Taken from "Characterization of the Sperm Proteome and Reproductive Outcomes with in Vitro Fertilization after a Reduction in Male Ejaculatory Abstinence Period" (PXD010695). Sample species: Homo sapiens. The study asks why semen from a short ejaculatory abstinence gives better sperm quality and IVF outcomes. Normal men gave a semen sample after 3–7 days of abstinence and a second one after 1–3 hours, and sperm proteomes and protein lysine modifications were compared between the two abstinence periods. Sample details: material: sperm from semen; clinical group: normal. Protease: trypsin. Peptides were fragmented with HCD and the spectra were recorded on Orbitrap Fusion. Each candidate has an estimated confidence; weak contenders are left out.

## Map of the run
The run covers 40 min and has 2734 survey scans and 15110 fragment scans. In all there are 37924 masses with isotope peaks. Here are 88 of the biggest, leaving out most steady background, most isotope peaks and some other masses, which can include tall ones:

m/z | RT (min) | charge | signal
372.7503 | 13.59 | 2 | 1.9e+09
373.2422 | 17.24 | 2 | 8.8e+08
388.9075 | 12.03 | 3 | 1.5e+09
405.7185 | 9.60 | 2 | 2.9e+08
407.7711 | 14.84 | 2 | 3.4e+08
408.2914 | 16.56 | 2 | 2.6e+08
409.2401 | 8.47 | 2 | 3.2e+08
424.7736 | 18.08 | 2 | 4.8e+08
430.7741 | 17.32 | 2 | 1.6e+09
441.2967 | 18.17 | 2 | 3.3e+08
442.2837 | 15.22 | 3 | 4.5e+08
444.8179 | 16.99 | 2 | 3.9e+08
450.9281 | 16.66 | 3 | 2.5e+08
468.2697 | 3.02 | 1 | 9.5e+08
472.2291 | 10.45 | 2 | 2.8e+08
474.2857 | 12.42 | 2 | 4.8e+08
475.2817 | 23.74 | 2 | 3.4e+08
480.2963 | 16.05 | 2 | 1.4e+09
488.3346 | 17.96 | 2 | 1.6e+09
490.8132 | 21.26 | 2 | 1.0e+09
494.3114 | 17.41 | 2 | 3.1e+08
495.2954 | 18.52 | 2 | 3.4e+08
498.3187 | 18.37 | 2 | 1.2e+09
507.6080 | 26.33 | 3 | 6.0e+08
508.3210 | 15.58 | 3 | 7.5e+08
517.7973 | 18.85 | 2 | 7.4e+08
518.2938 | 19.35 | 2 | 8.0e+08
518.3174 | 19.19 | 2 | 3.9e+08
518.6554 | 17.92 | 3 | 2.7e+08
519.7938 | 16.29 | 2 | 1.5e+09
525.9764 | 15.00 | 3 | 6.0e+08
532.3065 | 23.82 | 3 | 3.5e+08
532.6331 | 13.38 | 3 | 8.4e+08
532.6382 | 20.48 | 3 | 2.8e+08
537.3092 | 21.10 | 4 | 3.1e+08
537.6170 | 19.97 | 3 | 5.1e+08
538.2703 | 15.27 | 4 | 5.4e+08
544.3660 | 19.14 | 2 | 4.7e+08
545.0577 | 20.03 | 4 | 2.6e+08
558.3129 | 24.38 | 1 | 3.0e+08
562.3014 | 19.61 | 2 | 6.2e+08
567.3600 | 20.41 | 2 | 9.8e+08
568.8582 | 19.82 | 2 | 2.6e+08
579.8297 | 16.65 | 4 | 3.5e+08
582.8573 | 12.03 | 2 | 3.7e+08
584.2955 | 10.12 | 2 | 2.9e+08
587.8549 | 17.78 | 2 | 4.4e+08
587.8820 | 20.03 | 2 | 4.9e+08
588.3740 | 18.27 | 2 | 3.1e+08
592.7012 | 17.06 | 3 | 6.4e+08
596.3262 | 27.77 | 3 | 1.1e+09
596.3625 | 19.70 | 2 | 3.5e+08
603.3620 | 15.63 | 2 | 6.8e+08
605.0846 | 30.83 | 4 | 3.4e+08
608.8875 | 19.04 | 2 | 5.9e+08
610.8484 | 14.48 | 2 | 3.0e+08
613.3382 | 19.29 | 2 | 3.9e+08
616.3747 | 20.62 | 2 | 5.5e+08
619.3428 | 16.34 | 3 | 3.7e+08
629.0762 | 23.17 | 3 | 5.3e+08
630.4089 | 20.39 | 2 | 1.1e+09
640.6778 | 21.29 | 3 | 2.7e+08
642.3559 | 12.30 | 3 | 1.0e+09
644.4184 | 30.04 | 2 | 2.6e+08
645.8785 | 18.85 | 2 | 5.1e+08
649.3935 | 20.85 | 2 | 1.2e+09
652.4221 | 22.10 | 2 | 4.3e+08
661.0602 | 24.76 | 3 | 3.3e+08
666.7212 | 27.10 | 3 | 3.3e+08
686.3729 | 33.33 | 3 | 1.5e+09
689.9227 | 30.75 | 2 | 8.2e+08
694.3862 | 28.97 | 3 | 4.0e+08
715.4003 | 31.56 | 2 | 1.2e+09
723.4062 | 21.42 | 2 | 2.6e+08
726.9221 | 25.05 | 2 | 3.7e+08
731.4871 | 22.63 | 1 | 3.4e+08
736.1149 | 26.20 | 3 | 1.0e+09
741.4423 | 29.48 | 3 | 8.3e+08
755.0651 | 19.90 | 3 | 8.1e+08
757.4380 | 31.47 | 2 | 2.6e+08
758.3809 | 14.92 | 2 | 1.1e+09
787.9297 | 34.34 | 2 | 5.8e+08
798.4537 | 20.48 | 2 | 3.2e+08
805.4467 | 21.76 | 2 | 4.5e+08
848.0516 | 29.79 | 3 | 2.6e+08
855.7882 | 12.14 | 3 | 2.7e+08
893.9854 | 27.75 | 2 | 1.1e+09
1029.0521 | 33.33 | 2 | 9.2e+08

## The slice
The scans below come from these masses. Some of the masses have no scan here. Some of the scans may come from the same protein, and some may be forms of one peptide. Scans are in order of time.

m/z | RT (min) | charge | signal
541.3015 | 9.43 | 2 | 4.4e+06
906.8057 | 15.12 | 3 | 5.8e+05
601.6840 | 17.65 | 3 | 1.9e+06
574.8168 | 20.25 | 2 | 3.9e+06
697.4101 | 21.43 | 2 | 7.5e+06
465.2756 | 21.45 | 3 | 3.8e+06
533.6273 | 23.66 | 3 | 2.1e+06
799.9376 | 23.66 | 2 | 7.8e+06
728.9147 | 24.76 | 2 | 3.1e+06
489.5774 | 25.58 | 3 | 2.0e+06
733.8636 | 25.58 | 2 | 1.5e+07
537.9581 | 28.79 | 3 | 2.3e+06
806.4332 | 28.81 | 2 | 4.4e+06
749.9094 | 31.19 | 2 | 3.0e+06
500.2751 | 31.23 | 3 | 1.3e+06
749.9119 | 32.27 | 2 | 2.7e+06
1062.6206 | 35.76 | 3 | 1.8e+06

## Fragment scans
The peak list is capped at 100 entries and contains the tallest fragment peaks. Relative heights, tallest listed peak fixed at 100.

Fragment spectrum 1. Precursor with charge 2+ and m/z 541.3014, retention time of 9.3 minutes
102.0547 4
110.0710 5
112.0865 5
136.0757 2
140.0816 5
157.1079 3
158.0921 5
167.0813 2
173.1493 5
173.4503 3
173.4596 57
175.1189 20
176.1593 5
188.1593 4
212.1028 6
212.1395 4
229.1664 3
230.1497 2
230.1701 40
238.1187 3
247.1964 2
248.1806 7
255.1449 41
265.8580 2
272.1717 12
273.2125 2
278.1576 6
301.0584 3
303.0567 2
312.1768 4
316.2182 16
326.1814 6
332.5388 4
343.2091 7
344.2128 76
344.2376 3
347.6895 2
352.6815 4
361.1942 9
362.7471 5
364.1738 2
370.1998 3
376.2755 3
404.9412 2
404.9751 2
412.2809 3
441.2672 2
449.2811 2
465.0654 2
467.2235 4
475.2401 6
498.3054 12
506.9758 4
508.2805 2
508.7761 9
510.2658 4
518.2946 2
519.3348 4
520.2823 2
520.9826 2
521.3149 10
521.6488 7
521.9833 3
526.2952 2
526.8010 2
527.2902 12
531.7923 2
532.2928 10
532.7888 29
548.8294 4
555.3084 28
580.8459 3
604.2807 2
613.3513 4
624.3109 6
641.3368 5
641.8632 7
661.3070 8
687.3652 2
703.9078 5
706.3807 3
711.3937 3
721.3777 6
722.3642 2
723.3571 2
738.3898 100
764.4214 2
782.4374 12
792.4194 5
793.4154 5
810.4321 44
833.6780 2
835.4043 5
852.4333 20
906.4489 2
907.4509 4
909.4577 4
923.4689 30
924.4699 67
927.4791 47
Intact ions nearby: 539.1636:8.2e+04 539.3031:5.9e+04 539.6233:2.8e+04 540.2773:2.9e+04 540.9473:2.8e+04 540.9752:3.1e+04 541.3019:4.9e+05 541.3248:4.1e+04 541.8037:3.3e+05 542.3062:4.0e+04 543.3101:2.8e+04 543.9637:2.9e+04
Top candidate: (+229.16)-NPNPSAPR
Estimated confidence: high
From: Alpha-2-antiplasmin (SERPINF2, P08697)
Assignments: 112.0865 -> R-NH3 immonium | 157.1079 -> y_1-H2O | 158.0921 -> y_1-NH3 | 175.1189 -> y_1 | 212.1028 -> PN internal | 230.1701 -> whole tag | 255.1449 -> y_2-NH3 | 272.1717 -> y_2 | 316.2182 -> a_1 | 326.1814 -> y_3-NH3 | 343.2091 -> y_3 | 344.2128 -> b_1 | 441.2672 -> b_2 | 467.2235 -> PNPSA internal | 510.2658 -> y_5-NH3 | 527.2902 -> y_5 | 532.2928 -> prec-H2O^2 | 532.7888 -> prec-NH3^2 | 555.3084 -> b_3 | 624.3109 -> y_6-NH3 | 641.3368 -> y_6 | 721.3777 -> b_5-H2O | 722.3642 -> b_5-NH3 | 738.3898 -> y_7 | 782.4374 -> a_6 | 792.4194 -> b_6-H2O | 793.4154 -> b_6-H2O iso1 | 810.4321 -> b_6

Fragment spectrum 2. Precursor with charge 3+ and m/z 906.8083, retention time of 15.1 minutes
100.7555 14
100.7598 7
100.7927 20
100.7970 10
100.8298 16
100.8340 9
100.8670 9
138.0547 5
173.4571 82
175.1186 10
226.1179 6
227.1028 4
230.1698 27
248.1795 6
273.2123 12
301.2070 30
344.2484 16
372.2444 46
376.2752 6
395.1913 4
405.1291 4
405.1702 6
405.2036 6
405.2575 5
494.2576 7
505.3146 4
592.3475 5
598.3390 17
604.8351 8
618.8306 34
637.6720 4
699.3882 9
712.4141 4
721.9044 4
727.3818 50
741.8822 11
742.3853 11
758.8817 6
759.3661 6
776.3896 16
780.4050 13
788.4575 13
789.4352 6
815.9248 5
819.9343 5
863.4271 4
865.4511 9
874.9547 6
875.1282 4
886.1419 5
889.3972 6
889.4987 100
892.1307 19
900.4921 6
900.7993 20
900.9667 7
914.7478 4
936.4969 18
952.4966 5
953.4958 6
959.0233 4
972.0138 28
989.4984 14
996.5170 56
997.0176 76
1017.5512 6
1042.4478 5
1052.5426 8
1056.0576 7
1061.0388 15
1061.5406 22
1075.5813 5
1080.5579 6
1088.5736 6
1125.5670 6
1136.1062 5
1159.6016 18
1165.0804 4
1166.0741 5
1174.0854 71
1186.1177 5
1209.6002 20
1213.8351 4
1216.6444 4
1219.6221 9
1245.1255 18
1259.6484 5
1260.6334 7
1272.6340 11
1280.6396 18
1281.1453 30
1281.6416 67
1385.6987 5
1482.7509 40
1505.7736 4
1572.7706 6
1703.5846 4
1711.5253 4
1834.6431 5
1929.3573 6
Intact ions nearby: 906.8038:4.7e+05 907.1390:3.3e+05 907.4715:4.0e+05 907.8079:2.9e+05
Top candidate: (+229.16)-AAPEEPQQRPPEAVAAAPAGTTSSR
Estimated confidence: high
From: E3 ubiquitin-protein ligase ZFP91 (ZFP91, Q96JP5)
Assignments: 175.1186 -> y_1 | 226.1179 -> PQ internal | 227.1028 -> PE internal | 230.1698 -> whole tag | 273.2123 -> a_1 | 301.2070 -> b_1 | 344.2484 -> a_2 | 372.2444 -> b_2 | 395.1913 -> PPEA internal | 494.2576 -> PPEAV internal | 598.3390 -> b_4 | 618.8306 -> b_9^2 | 699.3882 -> a_5 | 727.3818 -> b_5 | 741.8822 -> y_16^2 | 742.3853 -> y_16^2 iso1 | 759.3661 -> y_8-NH3 | 776.3896 -> y_8 | 780.4050 -> b_12^2 | 815.9248 -> b_13^2 | 819.9343 -> y_17^2 | 865.4511 -> b_14^2 | 874.9547 -> y_18-H2O^2 | 900.7993 -> prec-H2O^3 | 900.9667 -> b_15^2 | 936.4969 -> b_16^2 | 952.4966 -> b_7 | 972.0138 -> b_17^2 | 989.4984 -> y_11 | 996.5170 -> y_20^2 | 997.0176 -> y_20^2 iso1 | 1056.0576 -> b_19^2 | 1061.0388 -> y_21^2 | 1061.5406 -> y_21^2 iso1 | 1080.5579 -> b_8 | 1088.5736 -> y_12 | 1125.5670 -> y_22^2 | 1159.6016 -> y_13 | 1165.0804 -> y_23-H2O^2 | 1174.0854 -> y_23^2 | 1209.6002 -> y_24^2 | 1219.6221 -> b_9-NH3 | 1272.6340 -> b_24^2 | 1385.6987 -> y_15 | 1482.7509 -> y_16

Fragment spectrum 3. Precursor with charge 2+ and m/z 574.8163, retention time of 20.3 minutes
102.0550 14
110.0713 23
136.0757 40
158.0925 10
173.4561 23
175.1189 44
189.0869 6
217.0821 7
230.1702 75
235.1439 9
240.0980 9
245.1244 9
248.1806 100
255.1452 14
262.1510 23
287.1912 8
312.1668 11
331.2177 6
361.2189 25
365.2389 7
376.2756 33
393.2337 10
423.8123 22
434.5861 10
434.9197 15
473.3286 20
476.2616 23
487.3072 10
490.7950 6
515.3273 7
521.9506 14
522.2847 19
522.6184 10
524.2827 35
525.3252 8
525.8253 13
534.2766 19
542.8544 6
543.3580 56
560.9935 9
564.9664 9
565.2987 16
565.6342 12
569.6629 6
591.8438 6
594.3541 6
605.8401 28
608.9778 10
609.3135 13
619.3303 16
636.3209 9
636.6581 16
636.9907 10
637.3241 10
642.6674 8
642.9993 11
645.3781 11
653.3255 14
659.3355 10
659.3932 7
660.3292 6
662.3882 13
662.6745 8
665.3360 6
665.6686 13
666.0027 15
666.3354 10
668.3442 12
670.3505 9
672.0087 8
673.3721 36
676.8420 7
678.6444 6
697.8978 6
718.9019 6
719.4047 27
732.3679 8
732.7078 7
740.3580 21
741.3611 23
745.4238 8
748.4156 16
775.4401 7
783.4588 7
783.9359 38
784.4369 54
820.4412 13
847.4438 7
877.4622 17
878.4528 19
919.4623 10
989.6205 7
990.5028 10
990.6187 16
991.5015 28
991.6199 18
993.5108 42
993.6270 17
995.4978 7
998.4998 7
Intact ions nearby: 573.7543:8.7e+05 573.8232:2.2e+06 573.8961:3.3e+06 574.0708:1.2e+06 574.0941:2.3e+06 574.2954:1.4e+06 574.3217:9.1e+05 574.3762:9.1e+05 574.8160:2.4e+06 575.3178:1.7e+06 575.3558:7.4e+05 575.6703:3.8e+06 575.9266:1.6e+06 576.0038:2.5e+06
Top candidate: (+229.16)-GLSGEFGPR
Estimated confidence: medium
From: Actin-related protein T2 (ACTRT2, Q8TDY3), if the peptide is right
Assignments: 102.0550 -> E immonium | 158.0925 -> y_1-NH3 | 175.1189 -> y_1 | 230.1702 -> whole tag | 255.1452 -> y_2-NH3 | 287.1912 -> b_1 | 312.1668 -> y_3-NH3 | 476.2616 -> y_4 | 487.3072 -> b_3 | 645.3781 -> a_5 | 673.3721 -> b_5 | 820.4412 -> b_6 | 877.4622 -> b_7

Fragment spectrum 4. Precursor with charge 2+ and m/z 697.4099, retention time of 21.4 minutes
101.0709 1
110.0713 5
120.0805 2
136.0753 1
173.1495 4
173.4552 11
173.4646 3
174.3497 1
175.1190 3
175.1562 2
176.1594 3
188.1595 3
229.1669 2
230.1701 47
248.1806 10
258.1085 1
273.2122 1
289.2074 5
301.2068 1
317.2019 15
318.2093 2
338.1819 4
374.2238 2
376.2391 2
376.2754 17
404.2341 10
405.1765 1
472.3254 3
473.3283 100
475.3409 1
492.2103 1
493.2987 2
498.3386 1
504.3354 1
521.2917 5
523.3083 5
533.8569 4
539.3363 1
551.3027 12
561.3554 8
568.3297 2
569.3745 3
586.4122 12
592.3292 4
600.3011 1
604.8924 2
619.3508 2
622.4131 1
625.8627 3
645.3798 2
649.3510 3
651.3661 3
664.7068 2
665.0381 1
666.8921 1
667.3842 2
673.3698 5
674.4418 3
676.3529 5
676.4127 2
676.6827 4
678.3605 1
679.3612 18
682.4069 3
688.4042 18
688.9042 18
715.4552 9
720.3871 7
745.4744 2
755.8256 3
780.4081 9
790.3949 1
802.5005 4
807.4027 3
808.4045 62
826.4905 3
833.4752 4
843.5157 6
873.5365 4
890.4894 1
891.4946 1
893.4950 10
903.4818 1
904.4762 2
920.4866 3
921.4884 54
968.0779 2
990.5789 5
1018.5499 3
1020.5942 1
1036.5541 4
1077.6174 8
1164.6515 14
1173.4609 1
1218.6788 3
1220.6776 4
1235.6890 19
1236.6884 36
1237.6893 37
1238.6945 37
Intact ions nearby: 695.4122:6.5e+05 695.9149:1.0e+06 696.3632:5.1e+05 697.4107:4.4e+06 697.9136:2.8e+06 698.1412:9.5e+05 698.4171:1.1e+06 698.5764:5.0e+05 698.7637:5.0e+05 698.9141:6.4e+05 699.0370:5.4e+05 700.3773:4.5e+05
Top candidate: (+229.16)-SSFQEIPK(+229.16)
Estimated confidence: high
From: EF-hand calcium-binding domain-containing protein 14 (EFCAB14, O75071)
Assignments: 101.0709 -> Q immonium | 120.0805 -> F immonium | 230.1701 -> whole tag | 258.1085 -> QE internal | 289.2074 -> a_1 | 317.2019 -> b_1 | 376.2391 -> a_2 | 376.2754 -> y_1 | 404.2341 -> b_2 | 405.1765 -> FQE internal | 473.3283 -> y_2 | 492.2103 -> SFQE internal | 523.3083 -> a_3 | 551.3027 -> b_3 | 586.4122 -> y_3 | 651.3661 -> a_4 | 679.3612 -> b_4 | 688.4042 -> prec-H2O^2 | 688.9042 -> prec-H2O^2 iso1 | 715.4552 -> y_4 | 780.4081 -> a_5 | 790.3949 -> b_5-H2O | 808.4045 -> b_5 | 826.4905 -> y_5-NH3 | 843.5157 -> y_5 | 893.4950 -> a_6 | 903.4818 -> b_6-H2O | 921.4884 -> b_6 | 990.5789 -> y_6 | 1018.5499 -> b_7 | 1077.6174 -> y_7

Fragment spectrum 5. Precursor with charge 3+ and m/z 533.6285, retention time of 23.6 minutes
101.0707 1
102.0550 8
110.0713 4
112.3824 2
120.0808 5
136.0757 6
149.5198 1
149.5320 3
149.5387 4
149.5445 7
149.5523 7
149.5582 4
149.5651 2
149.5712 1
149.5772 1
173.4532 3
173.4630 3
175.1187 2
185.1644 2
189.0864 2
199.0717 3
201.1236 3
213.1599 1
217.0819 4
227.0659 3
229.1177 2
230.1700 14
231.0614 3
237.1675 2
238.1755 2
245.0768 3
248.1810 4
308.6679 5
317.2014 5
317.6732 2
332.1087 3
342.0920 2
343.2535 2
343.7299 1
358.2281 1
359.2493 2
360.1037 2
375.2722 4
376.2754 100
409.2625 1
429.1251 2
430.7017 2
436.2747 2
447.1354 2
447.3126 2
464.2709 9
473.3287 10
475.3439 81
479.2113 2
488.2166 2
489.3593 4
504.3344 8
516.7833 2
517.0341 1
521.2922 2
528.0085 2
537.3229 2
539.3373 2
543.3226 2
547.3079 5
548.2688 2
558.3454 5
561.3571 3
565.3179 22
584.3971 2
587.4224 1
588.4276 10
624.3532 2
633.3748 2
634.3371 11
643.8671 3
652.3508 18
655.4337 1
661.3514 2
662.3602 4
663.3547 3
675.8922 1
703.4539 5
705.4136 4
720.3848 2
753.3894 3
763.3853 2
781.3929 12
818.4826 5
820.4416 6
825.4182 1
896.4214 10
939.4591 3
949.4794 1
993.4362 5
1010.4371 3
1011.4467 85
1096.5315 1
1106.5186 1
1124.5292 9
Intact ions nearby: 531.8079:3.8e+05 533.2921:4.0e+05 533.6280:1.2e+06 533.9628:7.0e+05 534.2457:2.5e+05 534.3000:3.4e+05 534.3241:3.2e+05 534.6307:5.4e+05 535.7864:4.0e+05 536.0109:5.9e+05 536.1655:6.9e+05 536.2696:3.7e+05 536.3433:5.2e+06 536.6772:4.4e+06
Top candidate: (+229.16)-SFTSEDDLVK(+229.16)
Estimated confidence: high
From: AP-3 complex subunit beta-1 (AP3B1, O00203)
Assignments: 102.0550 -> E immonium | 120.0808 -> F immonium | 185.1644 -> LV-CO internal | 189.0864 -> TS internal | 199.0717 -> SE-H2O internal | 201.1236 -> DL-CO internal | 213.1599 -> LV internal | 217.0819 -> SE internal | 227.0659 -> ED-H2O internal | 229.1177 -> DL internal | 230.1700 -> whole tag | 231.0614 -> DD internal | 238.1755 -> y_2^2 | 245.0768 -> ED internal | 317.2014 -> b_1 | 332.1087 -> SED internal | 342.0920 -> EDD-H2O internal | 359.2493 -> y_1-NH3 | 360.1037 -> EDD internal | 376.2754 -> y_1 | 436.2747 -> a_2 | 447.1354 -> SEDD internal | 464.2709 -> b_2 | 475.3439 -> y_2 | 537.3229 -> a_3 | 547.3079 -> b_3-H2O | 565.3179 -> b_3 | 588.4276 -> y_3 | 624.3532 -> a_4 | 634.3371 -> b_4-H2O | 652.3508 -> b_4 | 703.4539 -> y_4 | 763.3853 -> b_5-H2O | 781.3929 -> b_5 | 818.4826 -> y_5 | 896.4214 -> b_6 | 993.4362 -> b_7-H2O | 1011.4467 -> b_7 | 1096.5315 -> a_8 | 1106.5186 -> b_8-H2O | 1124.5292 -> b_8

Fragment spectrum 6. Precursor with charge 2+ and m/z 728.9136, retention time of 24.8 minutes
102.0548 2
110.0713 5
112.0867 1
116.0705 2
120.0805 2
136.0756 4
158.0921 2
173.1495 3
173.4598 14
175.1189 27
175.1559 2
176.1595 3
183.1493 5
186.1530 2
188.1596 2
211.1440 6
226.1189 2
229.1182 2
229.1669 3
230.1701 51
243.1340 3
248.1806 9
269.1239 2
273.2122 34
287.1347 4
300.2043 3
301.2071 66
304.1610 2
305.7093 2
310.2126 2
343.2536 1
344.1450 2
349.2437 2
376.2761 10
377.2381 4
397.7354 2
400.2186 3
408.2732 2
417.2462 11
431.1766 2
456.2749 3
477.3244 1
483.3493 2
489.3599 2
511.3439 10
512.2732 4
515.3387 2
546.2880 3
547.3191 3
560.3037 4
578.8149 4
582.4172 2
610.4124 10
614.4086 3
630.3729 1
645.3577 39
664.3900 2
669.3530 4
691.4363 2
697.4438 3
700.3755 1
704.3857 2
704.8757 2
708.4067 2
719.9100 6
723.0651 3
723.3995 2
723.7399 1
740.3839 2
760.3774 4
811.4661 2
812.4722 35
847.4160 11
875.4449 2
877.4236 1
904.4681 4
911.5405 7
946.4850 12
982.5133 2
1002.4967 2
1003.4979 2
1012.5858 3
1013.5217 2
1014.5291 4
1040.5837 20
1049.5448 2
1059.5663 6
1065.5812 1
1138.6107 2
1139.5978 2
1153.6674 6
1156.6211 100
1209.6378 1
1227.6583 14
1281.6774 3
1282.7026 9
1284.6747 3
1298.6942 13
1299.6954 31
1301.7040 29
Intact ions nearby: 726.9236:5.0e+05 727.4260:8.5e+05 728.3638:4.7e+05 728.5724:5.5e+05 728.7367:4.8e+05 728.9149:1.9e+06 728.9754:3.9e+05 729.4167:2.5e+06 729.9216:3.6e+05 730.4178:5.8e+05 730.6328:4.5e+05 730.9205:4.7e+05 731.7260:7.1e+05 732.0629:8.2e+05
Top candidate: (+229.16)-APLVSDVELER
Estimated confidence: high
From: Uncharacterized protein C3orf20 (C3orf20, Q8ND61)
Assignments: 102.0548 -> E immonium | 112.0867 -> R-NH3 immonium | 158.0921 -> y_1-NH3 | 175.1189 -> y_1 | 183.1493 -> PL-CO internal | 211.1440 -> PL internal | 229.1182 -> VE internal | 230.1701 -> whole tag | 243.1340 -> EL internal | 273.2122 -> a_1 | 287.1347 -> y_2-NH3 | 301.2071 -> b_1 | 304.1610 -> y_2 | 310.2126 -> PLV internal | 344.1450 -> DVE internal | 400.2186 -> y_3-NH3 | 417.2462 -> y_3 | 431.1766 -> SDVE internal | 483.3493 -> a_3 | 511.3439 -> b_3 | 512.2732 -> PLVSD internal | 546.2880 -> y_4 | 578.8149 -> y_10^2 | 582.4172 -> a_4 | 610.4124 -> b_4 | 645.3577 -> y_5 | 697.4438 -> b_5 | 719.9100 -> prec-H2O^2 | 760.3774 -> y_6 | 812.4722 -> b_6 | 847.4160 -> y_7 | 911.5405 -> b_7 | 946.4850 -> y_8 | 1012.5858 -> a_8 | 1040.5837 -> b_8 | 1059.5663 -> y_9 | 1138.6107 -> y_10-H2O | 1139.5978 -> y_10-NH3 | 1153.6674 -> b_9 | 1156.6211 -> y_10 | 1282.7026 -> b_10

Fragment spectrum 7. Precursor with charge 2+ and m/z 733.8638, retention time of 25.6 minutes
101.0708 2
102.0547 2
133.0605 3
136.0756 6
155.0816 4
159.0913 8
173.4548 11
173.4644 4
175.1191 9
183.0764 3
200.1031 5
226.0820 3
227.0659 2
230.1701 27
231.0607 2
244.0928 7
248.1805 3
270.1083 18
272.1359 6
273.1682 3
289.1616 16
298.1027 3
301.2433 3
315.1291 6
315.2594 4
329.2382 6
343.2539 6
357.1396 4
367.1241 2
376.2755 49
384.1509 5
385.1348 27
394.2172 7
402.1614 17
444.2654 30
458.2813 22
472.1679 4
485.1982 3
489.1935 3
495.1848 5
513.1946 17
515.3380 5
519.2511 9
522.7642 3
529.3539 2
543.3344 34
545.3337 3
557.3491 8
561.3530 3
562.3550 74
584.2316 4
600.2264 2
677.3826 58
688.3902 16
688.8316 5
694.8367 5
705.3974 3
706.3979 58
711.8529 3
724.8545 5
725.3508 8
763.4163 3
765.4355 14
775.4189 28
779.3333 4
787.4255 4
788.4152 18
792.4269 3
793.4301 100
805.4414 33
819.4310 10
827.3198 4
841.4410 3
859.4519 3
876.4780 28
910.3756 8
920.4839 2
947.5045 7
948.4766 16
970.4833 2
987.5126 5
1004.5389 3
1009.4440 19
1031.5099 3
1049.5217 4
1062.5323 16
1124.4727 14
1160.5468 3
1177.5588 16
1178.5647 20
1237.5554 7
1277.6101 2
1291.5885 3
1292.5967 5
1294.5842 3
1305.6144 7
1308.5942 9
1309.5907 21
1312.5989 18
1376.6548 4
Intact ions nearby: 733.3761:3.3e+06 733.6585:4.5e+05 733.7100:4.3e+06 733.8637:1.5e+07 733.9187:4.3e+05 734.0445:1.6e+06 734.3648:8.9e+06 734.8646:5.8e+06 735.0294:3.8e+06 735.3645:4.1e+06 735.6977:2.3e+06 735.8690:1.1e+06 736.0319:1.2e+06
Top candidate: (+229.16)-LDVMMETENR
Estimated confidence: high
From: Lysosomal alpha-glucosidase (GAA, P10253)
Assignments: 102.0547 -> E immonium | 175.1191 -> y_1 | 230.1701 -> whole tag | 272.1359 -> y_2-NH3 | 289.1616 -> y_2 | 315.2594 -> a_1 | 343.2539 -> b_1 | 458.2813 -> b_2 | 519.2511 -> y_4 | 529.3539 -> a_3 | 557.3491 -> b_3 | 688.3902 -> b_4 | 724.8545 -> prec-H2O^2 | 725.3508 -> prec-NH3^2 | 779.3333 -> y_6 | 819.4310 -> b_5 | 910.3756 -> y_7 | 920.4839 -> a_6 | 948.4766 -> b_6 | 1009.4440 -> y_8 | 1031.5099 -> b_7-H2O | 1049.5217 -> b_7 | 1124.4727 -> y_9 | 1160.5468 -> b_8-H2O | 1178.5647 -> b_8 | 1292.5967 -> b_9

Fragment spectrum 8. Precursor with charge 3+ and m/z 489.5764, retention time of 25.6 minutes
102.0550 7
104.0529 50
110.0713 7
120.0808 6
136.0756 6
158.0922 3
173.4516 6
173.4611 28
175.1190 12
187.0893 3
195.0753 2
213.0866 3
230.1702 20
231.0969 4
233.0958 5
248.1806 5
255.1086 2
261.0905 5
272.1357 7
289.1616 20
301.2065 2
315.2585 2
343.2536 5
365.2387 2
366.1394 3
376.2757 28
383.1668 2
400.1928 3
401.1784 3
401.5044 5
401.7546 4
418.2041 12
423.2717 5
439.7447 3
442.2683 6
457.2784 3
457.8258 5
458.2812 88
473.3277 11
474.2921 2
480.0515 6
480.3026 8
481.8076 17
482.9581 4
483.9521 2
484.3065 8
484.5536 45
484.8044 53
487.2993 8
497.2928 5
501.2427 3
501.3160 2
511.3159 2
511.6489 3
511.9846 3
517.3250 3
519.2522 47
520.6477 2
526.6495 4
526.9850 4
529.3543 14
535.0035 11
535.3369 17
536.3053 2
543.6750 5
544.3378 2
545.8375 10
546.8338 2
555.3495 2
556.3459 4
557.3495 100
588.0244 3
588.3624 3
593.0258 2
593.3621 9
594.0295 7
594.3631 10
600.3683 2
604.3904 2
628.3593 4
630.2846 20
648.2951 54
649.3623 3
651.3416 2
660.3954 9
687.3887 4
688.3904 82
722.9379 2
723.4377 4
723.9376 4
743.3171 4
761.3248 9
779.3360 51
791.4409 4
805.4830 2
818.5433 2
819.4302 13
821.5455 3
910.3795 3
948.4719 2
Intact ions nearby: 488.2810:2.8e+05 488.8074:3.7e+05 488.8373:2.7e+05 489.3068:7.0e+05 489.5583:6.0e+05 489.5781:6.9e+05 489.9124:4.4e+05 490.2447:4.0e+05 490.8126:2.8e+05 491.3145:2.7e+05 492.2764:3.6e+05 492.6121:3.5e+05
The same neutral mass as scan 7, at another charge and at about the same time. Recurring here: that scan's b_4, b_5, b_6, y_1, y_2, y_4, y_6 and y_7.
Top candidate: (+229.16)-LDVMMETENR
Estimated confidence: high
From: Lysosomal alpha-glucosidase (GAA, P10253)
Assignments: 102.0550 -> E immonium | 104.0529 -> M immonium | 158.0922 -> y_1-NH3 | 175.1190 -> y_1 | 213.0866 -> ET-H2O internal | 230.1702 -> whole tag | 231.0969 -> ET internal | 233.0958 -> ME-CO internal | 261.0905 -> ME internal | 272.1357 -> y_2-NH3 | 289.1616 -> y_2 | 315.2585 -> a_1 | 343.2536 -> b_1 | 400.1928 -> y_3-H2O | 401.1784 -> y_3-NH3 | 418.2041 -> y_3 | 458.2812 -> b_2 | 501.2427 -> y_4-H2O | 519.2522 -> y_4 | 529.3543 -> a_3 | 557.3495 -> b_3 | 630.2846 -> y_5-H2O | 648.2951 -> y_5 | 660.3954 -> a_4 | 688.3904 -> b_4 | 761.3248 -> y_6-H2O | 779.3360 -> y_6 | 791.4409 -> a_5 | 819.4302 -> b_5 | 910.3795 -> y_7 | 948.4719 -> b_6

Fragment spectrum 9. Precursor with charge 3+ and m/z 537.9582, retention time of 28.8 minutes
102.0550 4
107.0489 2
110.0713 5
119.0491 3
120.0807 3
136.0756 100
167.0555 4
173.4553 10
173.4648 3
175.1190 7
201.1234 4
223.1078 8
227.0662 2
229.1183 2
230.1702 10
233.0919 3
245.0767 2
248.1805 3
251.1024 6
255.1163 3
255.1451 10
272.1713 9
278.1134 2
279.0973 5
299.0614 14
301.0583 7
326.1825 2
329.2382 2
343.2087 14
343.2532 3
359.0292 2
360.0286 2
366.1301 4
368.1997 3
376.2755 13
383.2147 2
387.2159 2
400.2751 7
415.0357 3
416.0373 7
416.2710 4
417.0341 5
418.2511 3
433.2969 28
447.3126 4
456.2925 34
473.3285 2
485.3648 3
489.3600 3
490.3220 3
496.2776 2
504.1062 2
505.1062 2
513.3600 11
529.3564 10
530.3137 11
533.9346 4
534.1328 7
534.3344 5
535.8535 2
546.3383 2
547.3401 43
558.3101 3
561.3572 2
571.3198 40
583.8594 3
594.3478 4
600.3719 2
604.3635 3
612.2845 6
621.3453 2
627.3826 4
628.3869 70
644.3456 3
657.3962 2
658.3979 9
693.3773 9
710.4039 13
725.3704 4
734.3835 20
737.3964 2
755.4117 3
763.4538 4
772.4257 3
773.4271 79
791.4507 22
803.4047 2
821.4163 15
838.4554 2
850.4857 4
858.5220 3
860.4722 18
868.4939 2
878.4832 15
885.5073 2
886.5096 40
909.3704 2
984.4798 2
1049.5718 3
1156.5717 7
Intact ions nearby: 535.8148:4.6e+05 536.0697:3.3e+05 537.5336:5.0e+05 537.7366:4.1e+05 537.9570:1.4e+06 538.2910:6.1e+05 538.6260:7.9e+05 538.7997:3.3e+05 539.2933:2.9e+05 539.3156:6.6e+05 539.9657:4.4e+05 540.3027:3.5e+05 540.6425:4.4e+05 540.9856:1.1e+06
Top candidate: (+229.16)-LGLDYSYDLAPR
Estimated confidence: high
From: Phospholipase B-like 1 (PLBD1, Q6P4A8)
Assignments: 136.0756 -> Y immonium | 175.1190 -> y_1 | 201.1234 -> LD-CO internal | 223.1078 -> YS-CO internal | 229.1183 -> LD internal | 230.1702 -> whole tag | 233.0919 -> YS-H2O internal | 251.1024 -> YS internal | 255.1451 -> y_2-NH3 | 272.1713 -> y_2 | 279.0973 -> DY internal | 326.1825 -> y_3-NH3 | 343.2087 -> y_3 | 343.2532 -> b_1 | 366.1301 -> DYS internal | 400.2751 -> b_2 | 456.2925 -> y_4 | 485.3648 -> a_3 | 513.3600 -> b_3 | 571.3198 -> y_5 | 628.3869 -> b_4 | 734.3835 -> y_6 | 763.4538 -> a_5 | 791.4507 -> b_5 | 803.4047 -> y_7-H2O | 821.4163 -> y_7 | 850.4857 -> a_6 | 860.4722 -> b_6-H2O | 878.4832 -> b_6 | 984.4798 -> y_8 | 1156.5717 -> b_8

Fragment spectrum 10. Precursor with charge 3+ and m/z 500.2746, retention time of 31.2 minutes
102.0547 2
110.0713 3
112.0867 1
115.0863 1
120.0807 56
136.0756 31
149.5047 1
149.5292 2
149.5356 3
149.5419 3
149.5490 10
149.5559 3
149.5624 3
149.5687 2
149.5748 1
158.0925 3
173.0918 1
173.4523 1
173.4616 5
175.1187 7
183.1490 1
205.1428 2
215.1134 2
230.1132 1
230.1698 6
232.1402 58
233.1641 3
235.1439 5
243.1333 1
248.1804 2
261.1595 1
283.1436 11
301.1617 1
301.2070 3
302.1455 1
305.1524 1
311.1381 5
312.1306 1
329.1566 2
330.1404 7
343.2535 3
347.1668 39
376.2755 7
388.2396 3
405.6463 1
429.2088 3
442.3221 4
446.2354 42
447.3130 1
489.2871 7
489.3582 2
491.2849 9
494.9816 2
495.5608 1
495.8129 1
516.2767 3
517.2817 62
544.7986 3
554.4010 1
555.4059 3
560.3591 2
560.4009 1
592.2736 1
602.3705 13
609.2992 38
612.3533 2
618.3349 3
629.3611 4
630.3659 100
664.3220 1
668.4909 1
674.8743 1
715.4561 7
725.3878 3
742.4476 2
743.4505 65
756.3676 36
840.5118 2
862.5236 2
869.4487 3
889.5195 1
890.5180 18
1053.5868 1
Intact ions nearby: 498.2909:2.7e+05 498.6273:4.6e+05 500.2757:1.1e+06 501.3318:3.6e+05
Top candidate: (+229.16)-ASELLFYVN(+0.98)GR
Estimated confidence: high
From: Aldehyde oxidase (AOX1, Q06278)
Assignments: 102.0547 -> E immonium | 112.0867 -> R-NH3 immonium | 120.0807 -> F immonium | 136.0756 -> Y immonium | 158.0925 -> y_1-NH3 | 175.1187 -> y_1 | 215.1134 -> y_2-NH3 | 230.1698 -> whole tag | 232.1402 -> y_2 | 233.1641 -> LF-CO internal | 243.1333 -> EL internal | 261.1595 -> LF internal | 283.1436 -> FY-CO internal | 301.2070 -> b_1 | 305.1524 -> y_5^2 | 311.1381 -> FY internal | 329.1566 -> y_3-H2O | 330.1404 -> y_3-NH3 | 347.1668 -> y_3 | 388.2396 -> b_2 | 429.2088 -> y_4-NH3 | 446.2354 -> y_4 | 489.2871 -> a_3 | 517.2817 -> b_3 | 592.2736 -> y_5-NH3 | 602.3705 -> a_4 | 609.2992 -> y_5 | 612.3533 -> b_4-H2O | 630.3659 -> b_4 | 715.4561 -> a_5 | 743.4505 -> b_5 | 756.3676 -> y_6 | 862.5236 -> a_6 | 869.4487 -> y_7 | 890.5180 -> b_6 | 1053.5868 -> b_7

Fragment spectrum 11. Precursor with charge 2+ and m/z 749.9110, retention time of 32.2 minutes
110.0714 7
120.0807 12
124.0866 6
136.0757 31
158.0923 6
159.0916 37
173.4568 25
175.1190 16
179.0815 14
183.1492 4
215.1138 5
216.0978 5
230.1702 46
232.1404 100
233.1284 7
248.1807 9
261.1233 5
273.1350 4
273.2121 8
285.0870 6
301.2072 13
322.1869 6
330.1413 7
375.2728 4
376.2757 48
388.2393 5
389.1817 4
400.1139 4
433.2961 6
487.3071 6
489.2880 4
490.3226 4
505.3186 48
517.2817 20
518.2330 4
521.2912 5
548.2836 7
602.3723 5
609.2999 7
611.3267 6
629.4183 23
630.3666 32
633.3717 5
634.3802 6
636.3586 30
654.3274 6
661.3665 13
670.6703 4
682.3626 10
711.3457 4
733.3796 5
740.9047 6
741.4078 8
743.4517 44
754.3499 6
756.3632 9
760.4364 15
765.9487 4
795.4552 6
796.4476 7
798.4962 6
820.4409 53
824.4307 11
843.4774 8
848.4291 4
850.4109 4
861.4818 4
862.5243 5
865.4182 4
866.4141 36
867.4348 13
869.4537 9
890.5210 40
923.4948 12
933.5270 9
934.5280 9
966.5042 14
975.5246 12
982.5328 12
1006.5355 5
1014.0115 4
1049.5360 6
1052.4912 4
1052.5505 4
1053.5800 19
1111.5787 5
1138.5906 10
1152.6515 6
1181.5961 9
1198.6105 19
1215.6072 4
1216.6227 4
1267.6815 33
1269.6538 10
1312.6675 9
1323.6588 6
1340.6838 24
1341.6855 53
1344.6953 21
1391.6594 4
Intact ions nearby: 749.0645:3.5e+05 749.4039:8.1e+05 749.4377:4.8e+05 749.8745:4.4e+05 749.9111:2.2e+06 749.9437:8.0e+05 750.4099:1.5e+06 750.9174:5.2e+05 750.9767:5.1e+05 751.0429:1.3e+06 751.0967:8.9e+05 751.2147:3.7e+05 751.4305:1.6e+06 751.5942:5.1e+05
The same neutral mass as scan 10, at another charge. The peaks in common include scan 10's b_5, b_6, b_7, y_1, y_2, y_5, y_6 and y_7.
Top candidate: (+229.16)-ASELLFYVN(+0.98)GR
Estimated confidence: high
From: Aldehyde oxidase (AOX1, Q06278)
Assignments: 120.0807 -> F immonium | 136.0757 -> Y immonium | 158.0923 -> y_1-NH3 | 175.1190 -> y_1 | 215.1138 -> y_2-NH3 | 230.1702 -> whole tag | 232.1404 -> y_2 | 273.2121 -> a_1 | 301.2072 -> b_1 | 330.1413 -> y_3-NH3 | 388.2393 -> b_2 | 489.2880 -> a_3 | 517.2817 -> b_3 | 602.3723 -> a_4 | 609.2999 -> y_5 | 630.3666 -> b_4 | 740.9047 -> prec-H2O^2 | 741.4078 -> prec-H2O^2 iso1 | 743.4517 -> b_5 | 756.3632 -> y_6 | 862.5243 -> a_6 | 869.4537 -> y_7 | 890.5210 -> b_6 | 982.5328 -> y_8 | 1053.5800 -> b_7 | 1111.5787 -> y_9 | 1152.6515 -> b_8 | 1198.6105 -> y_10 | 1267.6815 -> b_9

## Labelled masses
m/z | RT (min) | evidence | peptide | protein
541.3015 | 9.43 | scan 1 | (+229.16)-NPNPSAPR | SERPINF2
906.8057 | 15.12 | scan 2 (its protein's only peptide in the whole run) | (+229.16)-AAPEEPQQRPPEAVAAAPAGTTSSR | ZFP91 (rests on one peptide)
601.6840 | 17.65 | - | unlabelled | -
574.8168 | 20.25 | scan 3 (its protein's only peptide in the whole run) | (+229.16)-GLSGEFGPR (uncertain) | ACTRT2, if the peptide is right (rests on one peptide)
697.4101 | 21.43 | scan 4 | (+229.16)-SSFQEIPK(+229.16) | EFCAB14
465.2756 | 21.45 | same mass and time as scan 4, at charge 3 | (+229.16)-SSFQEIPK(+229.16) | EFCAB14
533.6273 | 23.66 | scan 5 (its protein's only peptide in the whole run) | (+229.16)-SFTSEDDLVK(+229.16) | AP3B1 (rests on one peptide)
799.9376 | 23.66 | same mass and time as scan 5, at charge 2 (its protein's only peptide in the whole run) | (+229.16)-SFTSEDDLVK(+229.16) | AP3B1 (rests on one peptide)
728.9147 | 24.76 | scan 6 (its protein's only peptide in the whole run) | (+229.16)-APLVSDVELER | C3orf20 (rests on one peptide)
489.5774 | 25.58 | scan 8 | (+229.16)-LDVMMETENR | GAA
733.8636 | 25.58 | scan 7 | (+229.16)-LDVMMETENR | GAA
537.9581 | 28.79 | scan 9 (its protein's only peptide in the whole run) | (+229.16)-LGLDYSYDLAPR | PLBD1 (rests on one peptide)
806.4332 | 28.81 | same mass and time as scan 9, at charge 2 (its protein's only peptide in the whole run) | (+229.16)-LGLDYSYDLAPR | PLBD1 (rests on one peptide)
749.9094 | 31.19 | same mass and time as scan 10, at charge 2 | (+229.16)-ASELLFYVN(+0.98)GR | AOX1
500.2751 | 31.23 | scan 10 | (+229.16)-ASELLFYVN(+0.98)GR | AOX1
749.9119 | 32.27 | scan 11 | (+229.16)-ASELLFYVN(+0.98)GR | AOX1
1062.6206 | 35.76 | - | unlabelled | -